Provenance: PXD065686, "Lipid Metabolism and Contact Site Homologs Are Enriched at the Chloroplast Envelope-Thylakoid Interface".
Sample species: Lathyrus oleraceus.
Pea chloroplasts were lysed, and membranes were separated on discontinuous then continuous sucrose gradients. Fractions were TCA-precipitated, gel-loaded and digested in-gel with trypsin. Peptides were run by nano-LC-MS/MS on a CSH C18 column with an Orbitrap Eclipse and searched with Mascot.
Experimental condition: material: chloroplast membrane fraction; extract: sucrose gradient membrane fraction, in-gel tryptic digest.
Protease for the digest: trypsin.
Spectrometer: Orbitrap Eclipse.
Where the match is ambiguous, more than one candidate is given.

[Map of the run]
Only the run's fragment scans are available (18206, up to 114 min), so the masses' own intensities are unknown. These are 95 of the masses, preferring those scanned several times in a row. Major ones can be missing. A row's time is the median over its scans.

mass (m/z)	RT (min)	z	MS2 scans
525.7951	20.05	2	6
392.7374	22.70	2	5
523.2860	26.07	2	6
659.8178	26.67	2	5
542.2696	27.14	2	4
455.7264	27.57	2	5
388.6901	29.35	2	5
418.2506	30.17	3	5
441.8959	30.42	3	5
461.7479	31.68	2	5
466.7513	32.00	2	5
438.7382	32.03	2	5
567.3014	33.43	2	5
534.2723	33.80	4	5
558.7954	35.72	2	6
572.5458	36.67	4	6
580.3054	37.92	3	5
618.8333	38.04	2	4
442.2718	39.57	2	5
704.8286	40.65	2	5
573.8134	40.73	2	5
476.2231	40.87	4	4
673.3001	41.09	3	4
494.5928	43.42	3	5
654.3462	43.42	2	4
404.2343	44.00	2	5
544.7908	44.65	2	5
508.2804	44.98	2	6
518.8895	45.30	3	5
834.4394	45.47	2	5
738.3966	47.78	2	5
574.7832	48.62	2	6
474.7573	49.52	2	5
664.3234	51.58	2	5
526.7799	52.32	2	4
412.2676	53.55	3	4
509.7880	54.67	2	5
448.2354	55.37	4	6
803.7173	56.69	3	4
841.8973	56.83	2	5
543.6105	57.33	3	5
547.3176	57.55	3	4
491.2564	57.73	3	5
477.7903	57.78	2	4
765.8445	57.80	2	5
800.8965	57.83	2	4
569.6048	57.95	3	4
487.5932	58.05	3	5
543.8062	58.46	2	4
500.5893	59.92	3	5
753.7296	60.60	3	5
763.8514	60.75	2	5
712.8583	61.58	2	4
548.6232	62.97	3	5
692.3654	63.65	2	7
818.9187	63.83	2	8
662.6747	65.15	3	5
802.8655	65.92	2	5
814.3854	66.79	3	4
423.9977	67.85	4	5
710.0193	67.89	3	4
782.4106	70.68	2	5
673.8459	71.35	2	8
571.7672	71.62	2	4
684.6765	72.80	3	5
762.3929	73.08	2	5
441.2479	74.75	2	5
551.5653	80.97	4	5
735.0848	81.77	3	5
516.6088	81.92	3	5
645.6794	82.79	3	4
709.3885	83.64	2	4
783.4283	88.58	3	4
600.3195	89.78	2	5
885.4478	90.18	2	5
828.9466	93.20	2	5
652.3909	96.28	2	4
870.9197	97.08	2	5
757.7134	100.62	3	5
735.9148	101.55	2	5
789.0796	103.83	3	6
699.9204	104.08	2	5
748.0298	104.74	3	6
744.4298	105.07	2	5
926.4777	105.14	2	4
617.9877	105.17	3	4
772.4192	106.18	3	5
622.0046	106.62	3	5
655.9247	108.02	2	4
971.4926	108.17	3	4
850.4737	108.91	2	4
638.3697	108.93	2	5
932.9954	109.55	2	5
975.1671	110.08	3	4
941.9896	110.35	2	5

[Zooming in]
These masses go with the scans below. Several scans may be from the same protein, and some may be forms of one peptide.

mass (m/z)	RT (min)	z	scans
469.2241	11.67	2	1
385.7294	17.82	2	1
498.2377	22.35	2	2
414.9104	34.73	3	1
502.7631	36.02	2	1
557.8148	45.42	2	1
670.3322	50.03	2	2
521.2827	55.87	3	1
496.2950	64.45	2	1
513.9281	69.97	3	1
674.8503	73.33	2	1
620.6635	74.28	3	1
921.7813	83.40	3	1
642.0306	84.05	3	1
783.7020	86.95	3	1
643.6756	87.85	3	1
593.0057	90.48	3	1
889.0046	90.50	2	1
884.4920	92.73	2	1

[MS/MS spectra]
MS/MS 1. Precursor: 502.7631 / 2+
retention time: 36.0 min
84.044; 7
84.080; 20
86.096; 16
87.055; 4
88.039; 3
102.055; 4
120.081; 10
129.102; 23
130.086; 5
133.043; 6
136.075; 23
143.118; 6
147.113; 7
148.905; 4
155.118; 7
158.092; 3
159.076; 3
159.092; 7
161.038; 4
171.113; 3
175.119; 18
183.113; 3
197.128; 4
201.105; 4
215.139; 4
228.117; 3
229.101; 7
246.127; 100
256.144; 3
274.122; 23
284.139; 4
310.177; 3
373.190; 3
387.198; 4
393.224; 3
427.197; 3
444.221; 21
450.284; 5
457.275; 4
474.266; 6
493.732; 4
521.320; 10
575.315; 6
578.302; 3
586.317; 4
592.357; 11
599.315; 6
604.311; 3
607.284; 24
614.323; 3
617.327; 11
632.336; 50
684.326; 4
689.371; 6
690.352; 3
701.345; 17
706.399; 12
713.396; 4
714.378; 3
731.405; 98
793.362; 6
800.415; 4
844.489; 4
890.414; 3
Fragment matches:
84.04  imm(E-H2O)
86.10  imm(L/I)
102.06  imm(E)
133.04  a1
143.12  int GL-CO
158.09  y1-NH3
159.08  int GT
171.11  int GL
175.12  y1
246.13  a2
274.12  b2
373.19  b3
474.27  y4
575.32  y5
614.32  y6-H2O
632.34  y6
713.40  y7-H2O
714.38  y7-NH3
731.41  y7
844.49  y8
ID: C[Carbamidomethyl]IVGTGLER
Match probability: 99%
Protein: DNA-directed RNA polymerase subunit beta (rpoB, D5MAK7)
Likely interfering peptide: KGISAEDVNAAFRK [z=3] - y1 147.11, y3 450.28, b5 457.28, y4 521.32, b6 586.32, y5 592.36, b7 701.35, y6 706.40, b8 800.42

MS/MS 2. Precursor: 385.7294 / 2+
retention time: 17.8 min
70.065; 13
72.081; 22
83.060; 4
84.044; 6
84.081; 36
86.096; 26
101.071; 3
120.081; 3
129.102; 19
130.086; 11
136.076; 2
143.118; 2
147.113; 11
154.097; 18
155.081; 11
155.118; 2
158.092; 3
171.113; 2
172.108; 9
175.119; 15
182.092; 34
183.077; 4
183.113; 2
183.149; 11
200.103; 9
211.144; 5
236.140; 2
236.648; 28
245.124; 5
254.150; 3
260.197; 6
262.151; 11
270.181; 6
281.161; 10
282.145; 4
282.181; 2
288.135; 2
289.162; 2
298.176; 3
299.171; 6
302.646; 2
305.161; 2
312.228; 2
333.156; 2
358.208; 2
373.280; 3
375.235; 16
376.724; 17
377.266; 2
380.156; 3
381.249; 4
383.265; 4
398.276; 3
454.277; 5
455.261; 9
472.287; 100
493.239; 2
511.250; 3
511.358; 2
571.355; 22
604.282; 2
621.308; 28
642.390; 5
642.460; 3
Fragment matches:
70.07  imm(P)
72.08  imm(V)
84.04  imm(Q-NH3)
86.10  imm(L/I)
101.07  a1
143.12  int AV-CO
158.09  y1-NH3
171.11  int AV
172.11  a2
175.12  y1
182.09  b2-H2O
183.08  b2-NH3
183.15  int PL-CO
200.10  b2
211.14  int PL
236.65  y4^2
245.12  y2-NH3
262.15  y2
281.16  b3-H2O
282.15  b3-NH3
298.18  int PLS
299.17  b3
358.21  y3-NH3
375.24  y3
376.72  precursor-H2O^2
381.25  int AVPL
454.28  y4-H2O
455.26  y4-NH3
472.29  y4
571.36  y5
642.39  y6
ID: QAVPLSR
Match probability: 99%
Protein: DNA-directed RNA polymerase subunit beta (rpoB, D5MAK7)

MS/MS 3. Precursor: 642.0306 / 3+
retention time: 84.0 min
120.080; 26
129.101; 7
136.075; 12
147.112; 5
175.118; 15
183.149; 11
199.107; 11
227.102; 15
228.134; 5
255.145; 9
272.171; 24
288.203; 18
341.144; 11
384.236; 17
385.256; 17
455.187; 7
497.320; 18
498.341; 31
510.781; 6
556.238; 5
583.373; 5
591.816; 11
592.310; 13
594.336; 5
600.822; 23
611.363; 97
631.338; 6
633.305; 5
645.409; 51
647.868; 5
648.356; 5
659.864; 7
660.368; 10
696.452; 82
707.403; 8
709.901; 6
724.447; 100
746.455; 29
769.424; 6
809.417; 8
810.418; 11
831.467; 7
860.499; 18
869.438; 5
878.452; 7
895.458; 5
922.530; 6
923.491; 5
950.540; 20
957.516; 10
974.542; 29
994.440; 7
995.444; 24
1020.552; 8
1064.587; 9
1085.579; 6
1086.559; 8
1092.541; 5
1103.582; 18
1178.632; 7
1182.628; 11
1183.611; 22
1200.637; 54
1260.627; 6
Fragment matches:
120.08  imm(F)
175.12  y1
199.11  int PE-CO
227.10  int PE
228.13  int LN
255.15  y2-NH3
272.17  y2
341.14  int PEN
384.24  b3
385.26  y3
455.19  int PENN
497.32  b4
498.34  y4
556.24  int PENNT
591.82  y10-H2O^2
592.31  y10-NH3^2
594.34  b5-NH3
600.82  y10^2
611.36  b5
631.34  b11-H2O^2
645.41  y5
648.36  y11-H2O^2
696.45  a6
724.45  b6
746.46  y6
860.50  y7
950.54  b8
957.52  y8-NH3
974.54  y8
1064.59  b9
1085.58  y9-H2O
1086.56  y9-NH3
1103.58  y9
1178.63  b10
1182.63  y10-H2O
1183.61  y10-NH3
1200.64  y10
ID: RLNINIPENNTFLLPR
Match probability: 99%
Protein: DNA-directed RNA polymerase subunit beta (rpoB, D5MAK7)

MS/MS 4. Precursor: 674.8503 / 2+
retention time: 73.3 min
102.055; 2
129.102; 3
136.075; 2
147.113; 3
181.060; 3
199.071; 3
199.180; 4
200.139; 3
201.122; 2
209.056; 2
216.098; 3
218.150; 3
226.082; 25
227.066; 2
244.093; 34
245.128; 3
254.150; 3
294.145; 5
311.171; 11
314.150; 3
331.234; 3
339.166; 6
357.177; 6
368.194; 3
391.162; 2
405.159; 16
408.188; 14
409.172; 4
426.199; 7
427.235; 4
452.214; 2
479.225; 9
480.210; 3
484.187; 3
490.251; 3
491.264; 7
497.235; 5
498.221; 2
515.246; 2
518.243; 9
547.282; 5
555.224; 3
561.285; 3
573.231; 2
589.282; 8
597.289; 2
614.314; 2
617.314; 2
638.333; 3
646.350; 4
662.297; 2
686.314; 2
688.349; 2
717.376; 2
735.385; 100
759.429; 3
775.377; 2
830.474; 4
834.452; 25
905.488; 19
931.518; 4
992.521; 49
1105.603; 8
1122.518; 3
Fragment matches:
102.06  a1
129.10  y1-H2O
147.11  y1
200.14  y2-H2O
201.12  y2-NH3
216.10  a2
218.15  y2
226.08  b2-H2O
227.07  b2-NH3
244.09  b2
245.13  int PF
331.23  y3
339.17  b3-H2O
357.18  b3
368.19  y6^2
405.16  int PFC[Carbamidomethyl]
426.20  b4-H2O
491.26  y4
497.24  b5-H2O
498.22  b5-NH3
515.25  b5
518.24  int PFC[Carbamidomethyl]I
589.28  int PFC[Carbamidomethyl]IA
597.29  b6-NH3
614.31  b6
638.33  y5
735.39  y6
834.45  y7
905.49  y8
992.52  y9
1105.60  y10
ID: ENISAVPFC[Carbamidomethyl]IAK
Match probability: 99%
Protein: Cadmium/zinc-transporting ATPase hma1 (KIW84_042571, A0A9D4XBI5)

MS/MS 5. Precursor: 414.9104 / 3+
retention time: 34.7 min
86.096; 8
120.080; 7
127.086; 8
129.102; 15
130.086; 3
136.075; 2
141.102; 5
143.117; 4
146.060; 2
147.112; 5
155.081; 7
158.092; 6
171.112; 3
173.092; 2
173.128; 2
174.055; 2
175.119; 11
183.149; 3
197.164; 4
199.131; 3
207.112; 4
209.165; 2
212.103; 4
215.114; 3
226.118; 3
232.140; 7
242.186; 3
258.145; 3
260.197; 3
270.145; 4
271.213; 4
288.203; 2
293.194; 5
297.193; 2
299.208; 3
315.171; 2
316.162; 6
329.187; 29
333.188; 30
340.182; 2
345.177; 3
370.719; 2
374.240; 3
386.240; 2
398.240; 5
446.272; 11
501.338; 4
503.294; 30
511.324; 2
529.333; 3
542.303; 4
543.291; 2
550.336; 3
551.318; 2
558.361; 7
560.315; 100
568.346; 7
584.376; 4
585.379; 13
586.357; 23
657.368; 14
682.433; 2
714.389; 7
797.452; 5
Fragment matches:
86.10  imm(L/I)
127.09  int GP-CO
143.12  int LG-CO
155.08  int GP
158.09  y1-NH3
171.11  int LG
175.12  y1
212.10  int GPG
215.11  y2-NH3
232.14  y2
242.19  b2
258.15  int SLG
316.16  y3-NH3
329.19  y7^2
333.19  y3
345.18  int SSLG
370.72  b8^2
398.24  b4-H2O
446.27  y4
501.34  a5
503.29  y5
511.32  b5-H2O
529.33  b5
542.30  y6-H2O
543.29  y6-NH3
558.36  a6
560.32  y6
568.35  b6-H2O
586.36  b6
657.37  y7
714.39  y8
797.45  b9
ID: KLSSLGPGGLTGR
Match probability: 99%
Protein: DNA-directed RNA polymerase subunit beta (rpoB, D5MAK7)

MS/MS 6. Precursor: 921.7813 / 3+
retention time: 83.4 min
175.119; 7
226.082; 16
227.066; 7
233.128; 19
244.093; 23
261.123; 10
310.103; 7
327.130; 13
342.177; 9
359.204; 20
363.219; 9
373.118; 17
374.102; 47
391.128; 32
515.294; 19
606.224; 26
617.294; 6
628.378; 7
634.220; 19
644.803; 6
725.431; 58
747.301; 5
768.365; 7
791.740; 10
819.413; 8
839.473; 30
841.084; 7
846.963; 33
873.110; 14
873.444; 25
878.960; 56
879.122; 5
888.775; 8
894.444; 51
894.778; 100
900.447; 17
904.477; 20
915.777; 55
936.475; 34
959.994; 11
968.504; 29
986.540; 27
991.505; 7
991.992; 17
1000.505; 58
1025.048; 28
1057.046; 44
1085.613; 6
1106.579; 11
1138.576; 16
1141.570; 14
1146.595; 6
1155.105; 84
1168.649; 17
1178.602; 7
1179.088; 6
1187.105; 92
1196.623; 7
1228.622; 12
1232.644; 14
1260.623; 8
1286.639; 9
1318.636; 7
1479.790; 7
Fragment matches:
175.12  y1
226.08  b2-H2O
227.07  b2-NH3
233.13  int PY-CO
244.09  b2
261.12  int PY
327.13  b3-CH4SO
342.18  y3-NH3
359.20  y3
363.22  y7^2
373.12  b3-H2O
374.10  b3-NH3
391.13  b3
515.29  y5
617.29  int PYLQD
628.38  y6
634.22  b5-NH3
725.43  y7
747.30  b6-NH3
791.74  y21^3
839.47  y8
846.96  y16-CH4SO^2
878.96  y16^2
900.45  precursor-CH4SO^3
904.48  y17-CH4SO^2
915.78  precursor-H2O^3
936.48  y17^2
968.50  y18-CH4SO^2
986.54  y9
991.51  y18-H2O^2
991.99  y18-NH3^2
1000.51  y18^2
1025.05  y19-CH4SO^2
1057.05  y19^2
1085.61  y10
1106.58  y20-CH4SO^2
1138.58  y20^2
1155.11  y21-CH4SO^2
1168.65  y11-CH4SO
1187.11  y21^2
1228.62  y22-CH4SO^2
1232.64  y11
1260.62  y22^2
1479.79  y14-CH4SO
ID: QDM[Oxidation]PYLQDGRPVDM[Oxidation]VFNPLGVPSR
Match probability: 99%
Protein: DNA-directed RNA polymerase subunit beta (rpoB, D5MAK7)

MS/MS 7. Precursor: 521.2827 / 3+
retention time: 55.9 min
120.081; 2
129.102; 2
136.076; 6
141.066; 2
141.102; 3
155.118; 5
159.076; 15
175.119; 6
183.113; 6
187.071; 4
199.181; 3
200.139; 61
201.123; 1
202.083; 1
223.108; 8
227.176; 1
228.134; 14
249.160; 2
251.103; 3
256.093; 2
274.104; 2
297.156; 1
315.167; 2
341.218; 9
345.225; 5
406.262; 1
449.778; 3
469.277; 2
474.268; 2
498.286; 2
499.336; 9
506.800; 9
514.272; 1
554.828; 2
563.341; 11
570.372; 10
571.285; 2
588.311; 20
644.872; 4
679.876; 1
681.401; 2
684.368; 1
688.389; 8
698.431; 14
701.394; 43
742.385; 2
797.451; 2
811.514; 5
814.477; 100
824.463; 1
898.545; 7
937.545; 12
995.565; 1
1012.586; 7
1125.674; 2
Fragment matches:
136.08  imm(Y)
159.08  a2
175.12  y1
187.07  b2
256.09  b3-H2O
274.10  b3
297.16  int QAP
315.17  int LNS
406.26  y7^2
449.78  y8^2
498.29  y9-NH3^2
499.34  y4
506.80  y9^2
554.83  y10-NH3^2
563.34  y10^2
570.37  y5
644.87  y11^2
679.88  y12-NH3^2
681.40  y6-NH3
688.39  y12^2
698.43  y6
811.51  y7
898.55  y8
995.57  y9-NH3
1012.59  y9
1125.67  y10
ID: DASYLNSLQAPVKR
Match probability: 99%
Protein: dihydropyrimidinase (KIW84_020585, A0A9D4Y6S0)
Likely interfering peptide: NILLNEGIR [z=2] - b2 228.13, b3 341.22, y3 345.23, y4 474.27, y5 588.31, y6 701.39, y7 814.48

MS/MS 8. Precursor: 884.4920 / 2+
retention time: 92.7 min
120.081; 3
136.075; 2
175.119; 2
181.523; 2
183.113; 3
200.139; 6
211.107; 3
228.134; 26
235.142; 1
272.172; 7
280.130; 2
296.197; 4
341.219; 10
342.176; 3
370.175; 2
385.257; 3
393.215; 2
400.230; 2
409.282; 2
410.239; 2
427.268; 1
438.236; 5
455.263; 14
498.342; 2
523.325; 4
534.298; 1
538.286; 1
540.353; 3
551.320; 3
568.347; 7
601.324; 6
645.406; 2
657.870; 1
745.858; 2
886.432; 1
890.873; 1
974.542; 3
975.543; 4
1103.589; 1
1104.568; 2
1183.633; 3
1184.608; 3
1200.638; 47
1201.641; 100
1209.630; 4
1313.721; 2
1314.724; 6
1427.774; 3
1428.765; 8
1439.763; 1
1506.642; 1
Relative to scan 3, the neutral mass is about 156.10 Da lighter. Shared peaks include that scan's y1, y2, y3, y4, y5, y8, y9 and y10. Shifted by that mass: scan 3's b3 to 228.13 (b2 here), b4 to 341.22 (b3 here), b5 to 455.26 (b4 here), b6 to 568.35 (b5 here).
Fragment matches:
120.08  imm(F)
175.12  y1
200.14  a2
211.11  b2-NH3
228.13  b2
272.17  y2
341.22  b3
342.18  int NIN
385.26  y3
427.27  a4
438.24  b4-NH3
455.26  b4
498.34  y4
540.35  a5
551.32  b5-NH3
568.35  b5
645.41  y5
974.54  y8
1103.59  y9
1200.64  y10
1313.72  y11
1427.77  y12
ID: LNINIPENNTFLLPR
Match probability: 99%
Protein: DNA-directed RNA polymerase subunit beta (rpoB, D5MAK7)

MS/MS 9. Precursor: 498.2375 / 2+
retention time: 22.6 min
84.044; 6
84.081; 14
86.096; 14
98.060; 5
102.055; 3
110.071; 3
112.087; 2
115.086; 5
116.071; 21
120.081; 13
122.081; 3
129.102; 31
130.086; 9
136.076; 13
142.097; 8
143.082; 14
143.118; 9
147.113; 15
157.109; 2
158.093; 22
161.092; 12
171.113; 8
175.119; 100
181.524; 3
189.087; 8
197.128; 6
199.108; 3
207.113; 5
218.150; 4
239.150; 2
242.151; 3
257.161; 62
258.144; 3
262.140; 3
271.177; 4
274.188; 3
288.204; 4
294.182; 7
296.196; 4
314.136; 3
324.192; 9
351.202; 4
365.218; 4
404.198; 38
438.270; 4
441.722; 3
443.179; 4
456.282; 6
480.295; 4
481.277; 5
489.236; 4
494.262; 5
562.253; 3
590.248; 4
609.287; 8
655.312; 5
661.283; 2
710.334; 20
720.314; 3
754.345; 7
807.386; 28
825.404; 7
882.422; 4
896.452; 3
Fragment matches:
84.04  imm(E-H2O)
84.08  imm(K-NH3)
102.06  imm(E)
120.08  imm(F)
129.10  y1-H2O
130.09  y1-NH3
147.11  y1
161.09  a2
189.09  b2
218.15  y2
258.14  a3
314.14  int PTD
365.22  y3
404.20  y7^2
443.18  int PTDE
489.24  precursor-H2O^2
494.26  y4
590.25  int PTDEF
609.29  y5
661.28  int PTDEFA
710.33  y6
807.39  y7
ID: STPTDEFAK
Match probability: 99%
Protein: Ketoreductase domain-containing protein (KIW84_052652, A0A9D5AHQ7)

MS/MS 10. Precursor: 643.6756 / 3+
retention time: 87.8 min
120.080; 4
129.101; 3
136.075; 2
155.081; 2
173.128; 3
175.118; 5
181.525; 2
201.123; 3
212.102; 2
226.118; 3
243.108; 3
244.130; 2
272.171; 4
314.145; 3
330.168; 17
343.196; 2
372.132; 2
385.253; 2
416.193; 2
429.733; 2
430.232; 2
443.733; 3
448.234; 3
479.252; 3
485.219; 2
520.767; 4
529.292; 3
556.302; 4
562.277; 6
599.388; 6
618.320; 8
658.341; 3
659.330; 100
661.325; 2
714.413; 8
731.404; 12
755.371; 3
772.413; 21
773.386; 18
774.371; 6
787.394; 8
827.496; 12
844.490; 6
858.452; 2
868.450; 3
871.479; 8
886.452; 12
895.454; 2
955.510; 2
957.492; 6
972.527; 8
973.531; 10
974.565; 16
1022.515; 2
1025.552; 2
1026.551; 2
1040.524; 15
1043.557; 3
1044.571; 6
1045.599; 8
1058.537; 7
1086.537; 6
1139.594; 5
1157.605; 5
Fragment matches:
173.13  int TV-CO
175.12  y1
201.12  int TV
212.10  int PN
226.12  b2-H2O
244.13  b2
330.17  y5^2
343.20  b3
372.13  int PNC[Carbamidomethyl]
430.23  b4
443.73  b8^2
448.23  y3
479.25  b9^2
485.22  int IPNC[Carbamidomethyl]
520.77  b10-H2O^2
529.29  b5
562.28  y4
658.34  b6
659.33  y5
772.41  y6
858.45  a8
868.45  b8-H2O
871.48  y7
886.45  b8
955.51  y8-NH3
957.49  b9
972.53  y8
1025.55  y9-H2O
1026.55  y9-NH3
1040.52  b10-H2O
1043.56  y9
1058.54  b10
1139.59  b11-H2O
1157.61  b11
ID: DKVSVEDIATVIPNC[Carbamidomethyl]LR
Match probability: 99%
Protein: Mg-protoporphyrin IX chelatase (ChlI, G9FRT5)
Likely interfering peptide: GGQAFLDTLLPR [z=2] - b3 243.11, y2 272.17, b4 314.15, y3 385.25, y5 599.39, y6 714.41, y7 827.50, y8 974.57, y9 1045.60

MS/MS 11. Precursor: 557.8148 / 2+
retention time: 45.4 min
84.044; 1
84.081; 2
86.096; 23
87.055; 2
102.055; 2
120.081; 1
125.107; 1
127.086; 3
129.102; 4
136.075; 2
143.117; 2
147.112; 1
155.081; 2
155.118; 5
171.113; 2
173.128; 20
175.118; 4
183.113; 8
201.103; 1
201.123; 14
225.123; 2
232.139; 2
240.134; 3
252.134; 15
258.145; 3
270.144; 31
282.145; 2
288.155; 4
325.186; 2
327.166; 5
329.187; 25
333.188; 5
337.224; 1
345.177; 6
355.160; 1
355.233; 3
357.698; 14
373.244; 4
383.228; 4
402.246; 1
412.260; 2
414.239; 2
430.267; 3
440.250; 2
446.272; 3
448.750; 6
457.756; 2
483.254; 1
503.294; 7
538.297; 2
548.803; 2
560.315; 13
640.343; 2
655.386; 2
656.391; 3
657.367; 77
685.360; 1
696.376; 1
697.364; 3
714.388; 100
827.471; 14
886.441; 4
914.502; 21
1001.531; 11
Compared with scan 5, the neutral mass is about 128.09 Da lighter. The peaks in common include scan 5's y2, y3, y4, y5, y6, y7, y7^2 and y8.
Fragment matches:
86.10  imm(L/I)
127.09  int GP-CO
143.12  int LG-CO
155.08  int GP
171.11  int LG
173.13  a2
175.12  y1
183.11  b2-H2O
201.12  b2
232.14  y2
240.13  int SLG-H2O
258.15  int SLG
270.14  b3-H2O
288.16  b3
325.19  int LGPG
329.19  y7^2
333.19  y3
345.18  int SSLG
357.70  y8^2
383.23  b4-H2O
414.24  y9^2
440.25  b5-H2O
446.27  y4
448.75  y10-H2O^2
457.76  y10^2
483.25  int PGGLTG
503.29  y5
548.80  precursor-H2O^2
560.32  y6
640.34  y7-NH3
657.37  y7
696.38  y8-H2O
697.36  y8-NH3
714.39  y8
827.47  y9
914.50  y10
1001.53  y11
ID: LSSLGPGGLTGR
Match probability: 99%
Protein: DNA-directed RNA polymerase subunit beta (rpoB, D5MAK7)

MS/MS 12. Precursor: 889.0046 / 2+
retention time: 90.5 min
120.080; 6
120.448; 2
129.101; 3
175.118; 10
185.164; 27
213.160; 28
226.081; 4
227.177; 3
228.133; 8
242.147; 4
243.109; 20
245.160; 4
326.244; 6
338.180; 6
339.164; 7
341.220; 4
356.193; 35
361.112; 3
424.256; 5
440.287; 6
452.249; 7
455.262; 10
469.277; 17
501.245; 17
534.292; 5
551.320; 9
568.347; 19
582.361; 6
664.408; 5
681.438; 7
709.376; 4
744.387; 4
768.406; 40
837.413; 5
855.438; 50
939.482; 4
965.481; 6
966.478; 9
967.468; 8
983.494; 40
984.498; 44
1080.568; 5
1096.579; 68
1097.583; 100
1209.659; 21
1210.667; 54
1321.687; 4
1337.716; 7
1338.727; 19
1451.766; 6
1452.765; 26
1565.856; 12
Fragment matches:
175.12  y1
185.16  a2
213.16  b2
227.18  int IL
228.13  int IN
243.11  int NQ
326.24  b3
338.18  y2
356.19  int INQ
440.29  b4
455.26  int VINQ
469.28  int INQI
501.25  y3
551.32  b5-NH3
568.35  b5
664.41  b6-NH3
681.44  b6
768.41  y6
837.41  y7-H2O
855.44  y7
965.48  y8-H2O
966.48  y8-NH3
983.49  y8
984.50  y8 iso1
1096.58  y9
1209.66  y10
1337.72  y11
1451.77  y12
ID: IVINQILQSPGIYYR
Match probability: 99%
Protein: DNA-directed RNA polymerase subunit beta (rpoB, D5MAK7)

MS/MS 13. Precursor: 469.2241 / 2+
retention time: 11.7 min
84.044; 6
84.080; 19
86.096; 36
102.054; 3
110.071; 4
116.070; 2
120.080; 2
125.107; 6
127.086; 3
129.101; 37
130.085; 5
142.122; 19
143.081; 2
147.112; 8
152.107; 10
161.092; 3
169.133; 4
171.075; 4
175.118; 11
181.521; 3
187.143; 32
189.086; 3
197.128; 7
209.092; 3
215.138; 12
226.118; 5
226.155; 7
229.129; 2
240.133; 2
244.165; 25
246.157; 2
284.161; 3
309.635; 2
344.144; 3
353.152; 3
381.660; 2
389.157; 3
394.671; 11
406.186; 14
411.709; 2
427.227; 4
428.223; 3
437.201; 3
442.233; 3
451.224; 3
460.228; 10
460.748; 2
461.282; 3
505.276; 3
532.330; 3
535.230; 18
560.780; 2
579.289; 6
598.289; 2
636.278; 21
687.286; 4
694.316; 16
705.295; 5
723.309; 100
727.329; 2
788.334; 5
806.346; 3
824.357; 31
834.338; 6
Fragment matches:
84.04  imm(E-H2O)
86.10  imm(L/I)
102.05  imm(E)
161.09  int TS-CO
171.08  int TS-H2O
175.12  y1
187.14  a2
189.09  int TS
197.13  b2-H2O
215.14  b2
229.13  y2-NH3
246.16  y2
284.16  b3-H2O
309.64  y5-H2O^2
353.15  y6-H2O^2
389.16  y3-NH3
406.19  y3
535.23  y4
636.28  y5
705.30  y6-H2O
723.31  y6
806.35  y7-H2O
824.36  y7
ID: LTSTEC[Carbamidomethyl]AR
Match probability: 99%
Protein: dihydropyrimidinase (KIW84_020585, A0A9D4Y6S0)

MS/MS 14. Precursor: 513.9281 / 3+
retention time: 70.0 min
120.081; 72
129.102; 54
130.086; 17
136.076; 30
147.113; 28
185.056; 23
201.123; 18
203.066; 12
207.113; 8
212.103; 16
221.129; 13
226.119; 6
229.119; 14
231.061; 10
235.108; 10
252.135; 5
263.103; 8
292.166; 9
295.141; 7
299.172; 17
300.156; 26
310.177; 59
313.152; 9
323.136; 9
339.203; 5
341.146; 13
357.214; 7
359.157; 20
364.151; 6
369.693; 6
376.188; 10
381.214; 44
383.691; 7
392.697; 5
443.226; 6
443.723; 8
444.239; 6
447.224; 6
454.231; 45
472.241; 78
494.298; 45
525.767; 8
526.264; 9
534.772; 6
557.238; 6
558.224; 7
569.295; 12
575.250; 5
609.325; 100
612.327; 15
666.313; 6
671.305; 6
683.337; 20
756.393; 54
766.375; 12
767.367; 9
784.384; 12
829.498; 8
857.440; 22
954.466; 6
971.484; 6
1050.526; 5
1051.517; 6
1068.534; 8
Fragment matches:
120.08  imm(F)
129.10  y1-H2O
130.09  y1-NH3
136.08  imm(Y)
147.11  y1
201.12  int DL-CO
203.07  a2
207.11  int AY-CO
212.10  int PN
229.12  int DL
231.06  b2
235.11  int AY
263.10  int FD
292.17  y2-H2O
295.14  int PNT-H2O
300.16  int DLA
310.18  y2
313.15  int PNT
341.15  b3-H2O
357.21  int DKL
359.16  b3
364.15  int TFD
369.69  y6-H2O^2
376.19  int FDL
381.21  y3
383.69  b7-H2O^2
392.70  b7^2
447.22  int FDLA
454.23  b4-H2O
472.24  b4
494.30  y4
525.77  y9-H2O^2
526.26  y9-NH3^2
534.77  y9^2
569.30  b5
575.25  int PNTFD
609.33  y5
666.31  b6-NH3
683.34  b6
756.39  y6
766.38  b7-H2O
784.38  b7
857.44  y7
954.47  y8-NH3
971.48  y8
1050.53  y9-H2O
1051.52  y9-NH3
1068.53  y9
ID: DDKLPNTFDLAYK
Match probability: 99%
Protein: Cadmium/zinc-transporting ATPase hma1 (KIW84_042571, A0A9D4XBI5)

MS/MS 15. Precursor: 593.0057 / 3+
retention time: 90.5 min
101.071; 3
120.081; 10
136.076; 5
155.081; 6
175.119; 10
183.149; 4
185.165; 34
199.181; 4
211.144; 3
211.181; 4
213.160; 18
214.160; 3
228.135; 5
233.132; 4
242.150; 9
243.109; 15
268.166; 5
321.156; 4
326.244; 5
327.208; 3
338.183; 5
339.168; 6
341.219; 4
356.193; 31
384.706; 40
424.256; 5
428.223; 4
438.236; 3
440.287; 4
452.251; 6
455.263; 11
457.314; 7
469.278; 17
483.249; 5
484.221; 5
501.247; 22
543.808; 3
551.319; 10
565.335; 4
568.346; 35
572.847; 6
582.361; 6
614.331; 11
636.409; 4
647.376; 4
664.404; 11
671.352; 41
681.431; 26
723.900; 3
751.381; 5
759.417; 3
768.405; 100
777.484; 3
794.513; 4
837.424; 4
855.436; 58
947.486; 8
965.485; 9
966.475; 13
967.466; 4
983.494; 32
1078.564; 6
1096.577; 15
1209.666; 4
The same neutral mass as scan 12, in a different charge state and at about the same time. Shared peaks include scan 12's y1, y2, y3, y6, y7, y8, y9 and y10.
Fragment matches:
101.07  imm(Q)
136.08  imm(Y)
155.08  int PG
175.12  y1
185.17  a2
213.16  b2
228.14  int IN
242.15  int QI
243.11  int NQ
268.17  int PGI
321.16  y2-NH3
326.24  b3
338.18  y2
356.19  int INQ
384.71  y6^2
428.22  y7^2
440.29  b4
455.26  int VINQ
469.28  int INQI
483.25  y8-H2O^2
484.22  y3-NH3
501.25  y3
551.32  b5-NH3
568.35  b5
614.33  y4
664.40  b6-NH3
671.35  y5
681.43  b6
751.38  y6-NH3
768.41  y6
777.48  b7-NH3
794.51  b7
837.42  y7-H2O
855.44  y7
965.49  y8-H2O
966.48  y8-NH3
983.49  y8
1078.56  y9-H2O
1096.58  y9
1209.67  y10
ID: IVINQILQSPGIYYR
Match probability: 99%
Protein: DNA-directed RNA polymerase subunit beta (rpoB, D5MAK7)

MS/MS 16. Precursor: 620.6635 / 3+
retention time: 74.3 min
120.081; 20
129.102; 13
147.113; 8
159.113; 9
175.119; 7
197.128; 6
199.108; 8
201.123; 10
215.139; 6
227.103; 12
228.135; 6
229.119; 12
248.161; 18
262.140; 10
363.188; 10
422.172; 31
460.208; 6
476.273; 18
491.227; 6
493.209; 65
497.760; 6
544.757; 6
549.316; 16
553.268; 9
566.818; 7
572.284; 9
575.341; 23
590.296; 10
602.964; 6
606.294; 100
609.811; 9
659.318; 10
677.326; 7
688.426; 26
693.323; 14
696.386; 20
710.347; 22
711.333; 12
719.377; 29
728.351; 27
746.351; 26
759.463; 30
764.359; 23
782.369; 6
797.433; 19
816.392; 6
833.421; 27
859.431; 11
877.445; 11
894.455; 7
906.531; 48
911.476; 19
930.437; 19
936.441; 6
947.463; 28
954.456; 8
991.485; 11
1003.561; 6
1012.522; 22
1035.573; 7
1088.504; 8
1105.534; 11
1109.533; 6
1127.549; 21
Fragment matches:
120.08  imm(F)
129.10  y1-H2O
147.11  y1
215.14  a2
248.16  y2
363.19  y3
476.27  y4
566.82  y10^2
575.34  y5
688.43  y6
710.35  b6-H2O
711.33  b6-NH3
759.46  y7
906.53  y8
936.44  b8-H2O
954.46  b8
1035.57  y9
ID: ELKENNPEFALVLDTK
Match probability: 99%
Protein: Cadmium/zinc-transporting ATPase hma1 (KIW84_042571, A0A9D4XBI5)
Likely interfering peptide: IDTNTFFQVR [z=2] - y1 175.12, b2 229.12, y4 549.32, y5 696.39, y6 797.43, y7 911.48, y8 1012.52, y9 1127.55

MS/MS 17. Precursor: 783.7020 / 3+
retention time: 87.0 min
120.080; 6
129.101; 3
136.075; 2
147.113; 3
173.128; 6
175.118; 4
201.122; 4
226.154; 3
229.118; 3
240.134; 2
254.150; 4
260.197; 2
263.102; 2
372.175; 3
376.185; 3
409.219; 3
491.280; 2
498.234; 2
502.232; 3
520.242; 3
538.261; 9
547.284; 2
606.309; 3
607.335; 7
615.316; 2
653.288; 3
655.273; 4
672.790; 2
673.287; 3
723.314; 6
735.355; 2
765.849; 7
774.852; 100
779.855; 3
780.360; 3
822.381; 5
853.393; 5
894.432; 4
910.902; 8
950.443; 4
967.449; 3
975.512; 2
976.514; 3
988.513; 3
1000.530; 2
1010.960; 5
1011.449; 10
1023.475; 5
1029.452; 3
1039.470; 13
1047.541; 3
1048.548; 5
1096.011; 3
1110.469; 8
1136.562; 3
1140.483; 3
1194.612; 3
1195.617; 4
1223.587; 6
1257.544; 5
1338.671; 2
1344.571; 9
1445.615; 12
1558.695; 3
Fragment matches:
120.08  imm(F)
129.10  y1-H2O
147.11  y1
254.15  b3-H2O
376.19  int IDF
491.28  y4
606.31  y5
672.79  y11^2
673.29  y11^2 iso1
723.31  y12^2
735.36  y6
779.86  y13^2
780.36  y13^2 iso1
822.38  y7
853.39  y14^2
910.90  y15^2
950.44  y8
967.45  y16^2
1010.96  y17^2
1039.47  y18^2
1096.01  y19^2
1110.47  y9
1257.54  y10
1344.57  y11
1445.62  y12
1558.70  y13
ID: ASLGSIDFITSFC[Carbamidomethyl]QSEDESKK
Match probability: 99%
Protein: Cadmium/zinc-transporting ATPase hma1 (KIW84_042571, A0A9D4XBI5)

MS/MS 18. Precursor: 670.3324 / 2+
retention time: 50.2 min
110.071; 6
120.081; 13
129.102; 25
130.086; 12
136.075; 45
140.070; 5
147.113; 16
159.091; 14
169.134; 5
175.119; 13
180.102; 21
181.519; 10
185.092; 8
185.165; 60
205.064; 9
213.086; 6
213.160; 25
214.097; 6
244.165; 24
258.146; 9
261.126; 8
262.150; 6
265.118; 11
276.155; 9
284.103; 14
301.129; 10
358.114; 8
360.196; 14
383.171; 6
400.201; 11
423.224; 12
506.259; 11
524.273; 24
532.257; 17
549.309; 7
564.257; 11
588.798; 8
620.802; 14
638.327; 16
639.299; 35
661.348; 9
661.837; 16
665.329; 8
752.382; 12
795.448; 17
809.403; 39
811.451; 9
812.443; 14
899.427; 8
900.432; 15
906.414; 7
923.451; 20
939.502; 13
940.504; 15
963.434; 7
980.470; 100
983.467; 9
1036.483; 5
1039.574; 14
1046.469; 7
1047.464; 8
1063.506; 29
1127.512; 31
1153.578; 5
Fragment matches:
120.08  imm(F)
129.10  y1-H2O
130.09  y1-NH3
147.11  y1
185.17  a2
205.06  int M[Oxidation]G
213.16  b2
258.15  y2-H2O
261.13  int LM[Oxidation]
276.16  y2
360.20  b3
423.22  y3
506.26  y4-H2O
524.27  y4
532.26  y10-CH4SO^2
564.26  y10^2
588.80  y11-CH4SO^2
620.80  y11^2
639.30  y5
752.38  y6
809.40  y7
899.43  b9-H2O
906.41  y8-NH3
923.45  y8
963.43  y9-NH3
980.47  y9
1063.51  y10-CH4SO
1127.51  y10
ID: VLM[Oxidation]GNGIDTFEK
Match probability: 99%
Protein: DUF1990 domain-containing protein (KIW84_043125, A0A9D5AU14)

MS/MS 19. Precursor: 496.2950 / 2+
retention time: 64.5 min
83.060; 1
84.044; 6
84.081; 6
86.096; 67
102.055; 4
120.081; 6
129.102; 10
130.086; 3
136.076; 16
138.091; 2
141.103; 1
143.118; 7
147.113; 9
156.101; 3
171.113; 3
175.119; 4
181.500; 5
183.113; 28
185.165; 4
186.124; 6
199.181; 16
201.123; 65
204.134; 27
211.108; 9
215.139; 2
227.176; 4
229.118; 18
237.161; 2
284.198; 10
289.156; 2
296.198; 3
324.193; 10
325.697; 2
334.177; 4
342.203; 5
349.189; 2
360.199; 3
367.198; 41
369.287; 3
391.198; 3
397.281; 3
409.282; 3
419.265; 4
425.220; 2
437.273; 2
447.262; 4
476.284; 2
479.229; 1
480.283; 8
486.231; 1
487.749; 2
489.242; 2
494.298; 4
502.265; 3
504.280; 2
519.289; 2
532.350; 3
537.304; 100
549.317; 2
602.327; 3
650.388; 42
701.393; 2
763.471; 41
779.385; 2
Fragment matches:
84.04  imm(E-H2O)
84.08  imm(K-NH3)
86.10  imm(L/I)
102.06  a1
129.10  y1-H2O
130.09  y1-NH3
136.08  imm(Y)
147.11  y1
186.12  y2-H2O
199.18  int LI-CO
201.12  a2
204.13  y2
211.11  b2-H2O
227.18  int LI
229.12  b2
324.19  b3-H2O
325.70  y6^2
334.18  int GLY
342.20  b3
349.19  y3-H2O
367.20  y3
391.20  int GLYG
397.28  int LIGL
437.27  b4-H2O
447.26  int IGLY
480.28  y4
494.30  b5-H2O
537.30  y5
650.39  y6
763.47  y7
ID: EVLIGLYGK
Match probability: 99%
Protein: Uncharacterized protein (KIW84_058251, A0A9D5AP42)
Likely interfering peptide: AVLGEGASVVLEGQR [z=3] - b2 171.11, y1 175.12, b3 284.20, y3 360.20, y4 489.24, y5 602.33, y6 701.39

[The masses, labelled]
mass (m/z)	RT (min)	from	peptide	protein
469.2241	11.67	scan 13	LTSTEC[Carbamidomethyl]AR	dihydropyrimidinase (A0A9D4Y6S0)
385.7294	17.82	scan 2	QAVPLSR	rpoB
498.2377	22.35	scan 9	STPTDEFAK	Ketoreductase domain-containing protein (A0A9D5AHQ7)
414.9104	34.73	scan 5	KLSSLGPGGLTGR	rpoB
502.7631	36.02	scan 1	C[Carbamidomethyl]IVGTGLER	rpoB
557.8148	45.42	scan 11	LSSLGPGGLTGR	rpoB
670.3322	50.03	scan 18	VLM[Oxidation]GNGIDTFEK	DUF1990 domain-containing protein (A0A9D5AU14)
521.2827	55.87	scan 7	DASYLNSLQAPVKR	dihydropyrimidinase (A0A9D4Y6S0)
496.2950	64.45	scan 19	EVLIGLYGK	Uncharacterized protein (A0A9D5AP42)
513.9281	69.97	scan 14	DDKLPNTFDLAYK	Cadmium/zinc-transporting ATPase hma1 (A0A9D4XBI5)
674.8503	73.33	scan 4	ENISAVPFC[Carbamidomethyl]IAK	Cadmium/zinc-transporting ATPase hma1 (A0A9D4XBI5)
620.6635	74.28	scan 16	ELKENNPEFALVLDTK	Cadmium/zinc-transporting ATPase hma1 (A0A9D4XBI5)
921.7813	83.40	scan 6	QDM[Oxidation]PYLQDGRPVDM[Oxidation]VFNPLGVPSR	rpoB
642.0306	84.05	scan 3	RLNINIPENNTFLLPR	rpoB
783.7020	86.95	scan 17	ASLGSIDFITSFC[Carbamidomethyl]QSEDESKK	Cadmium/zinc-transporting ATPase hma1 (A0A9D4XBI5)
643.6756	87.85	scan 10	DKVSVEDIATVIPNC[Carbamidomethyl]LR	ChlI
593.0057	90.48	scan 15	IVINQILQSPGIYYR	rpoB
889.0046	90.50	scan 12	IVINQILQSPGIYYR	rpoB
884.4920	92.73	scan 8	LNINIPENNTFLLPR	rpoB

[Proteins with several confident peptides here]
- Scans 1, 2, 3, 5, 6, 8, 11, 12 and 15: 8 peptides of DNA-directed RNA polymerase subunit beta (rpoB, D5MAK7). These scans cover residues 121-135, 269-284, 392-404, 551-557, 561-569 and 837-860 of its 1070 residues.
- Scans 4, 14, 16 and 17: 4 peptides of Cadmium/zinc-transporting ATPase hma1 (KIW84_042571, A0A9D4XBI5). These scans cover residues 233-261, 559-579 and 720-731 of its 827 residues.
- Scans 7 and 13: 2 peptides of dihydropyrimidinase (KIW84_020585, A0A9D4Y6S0). These scans cover residues 422-429 and 524-537 of its 542 residues.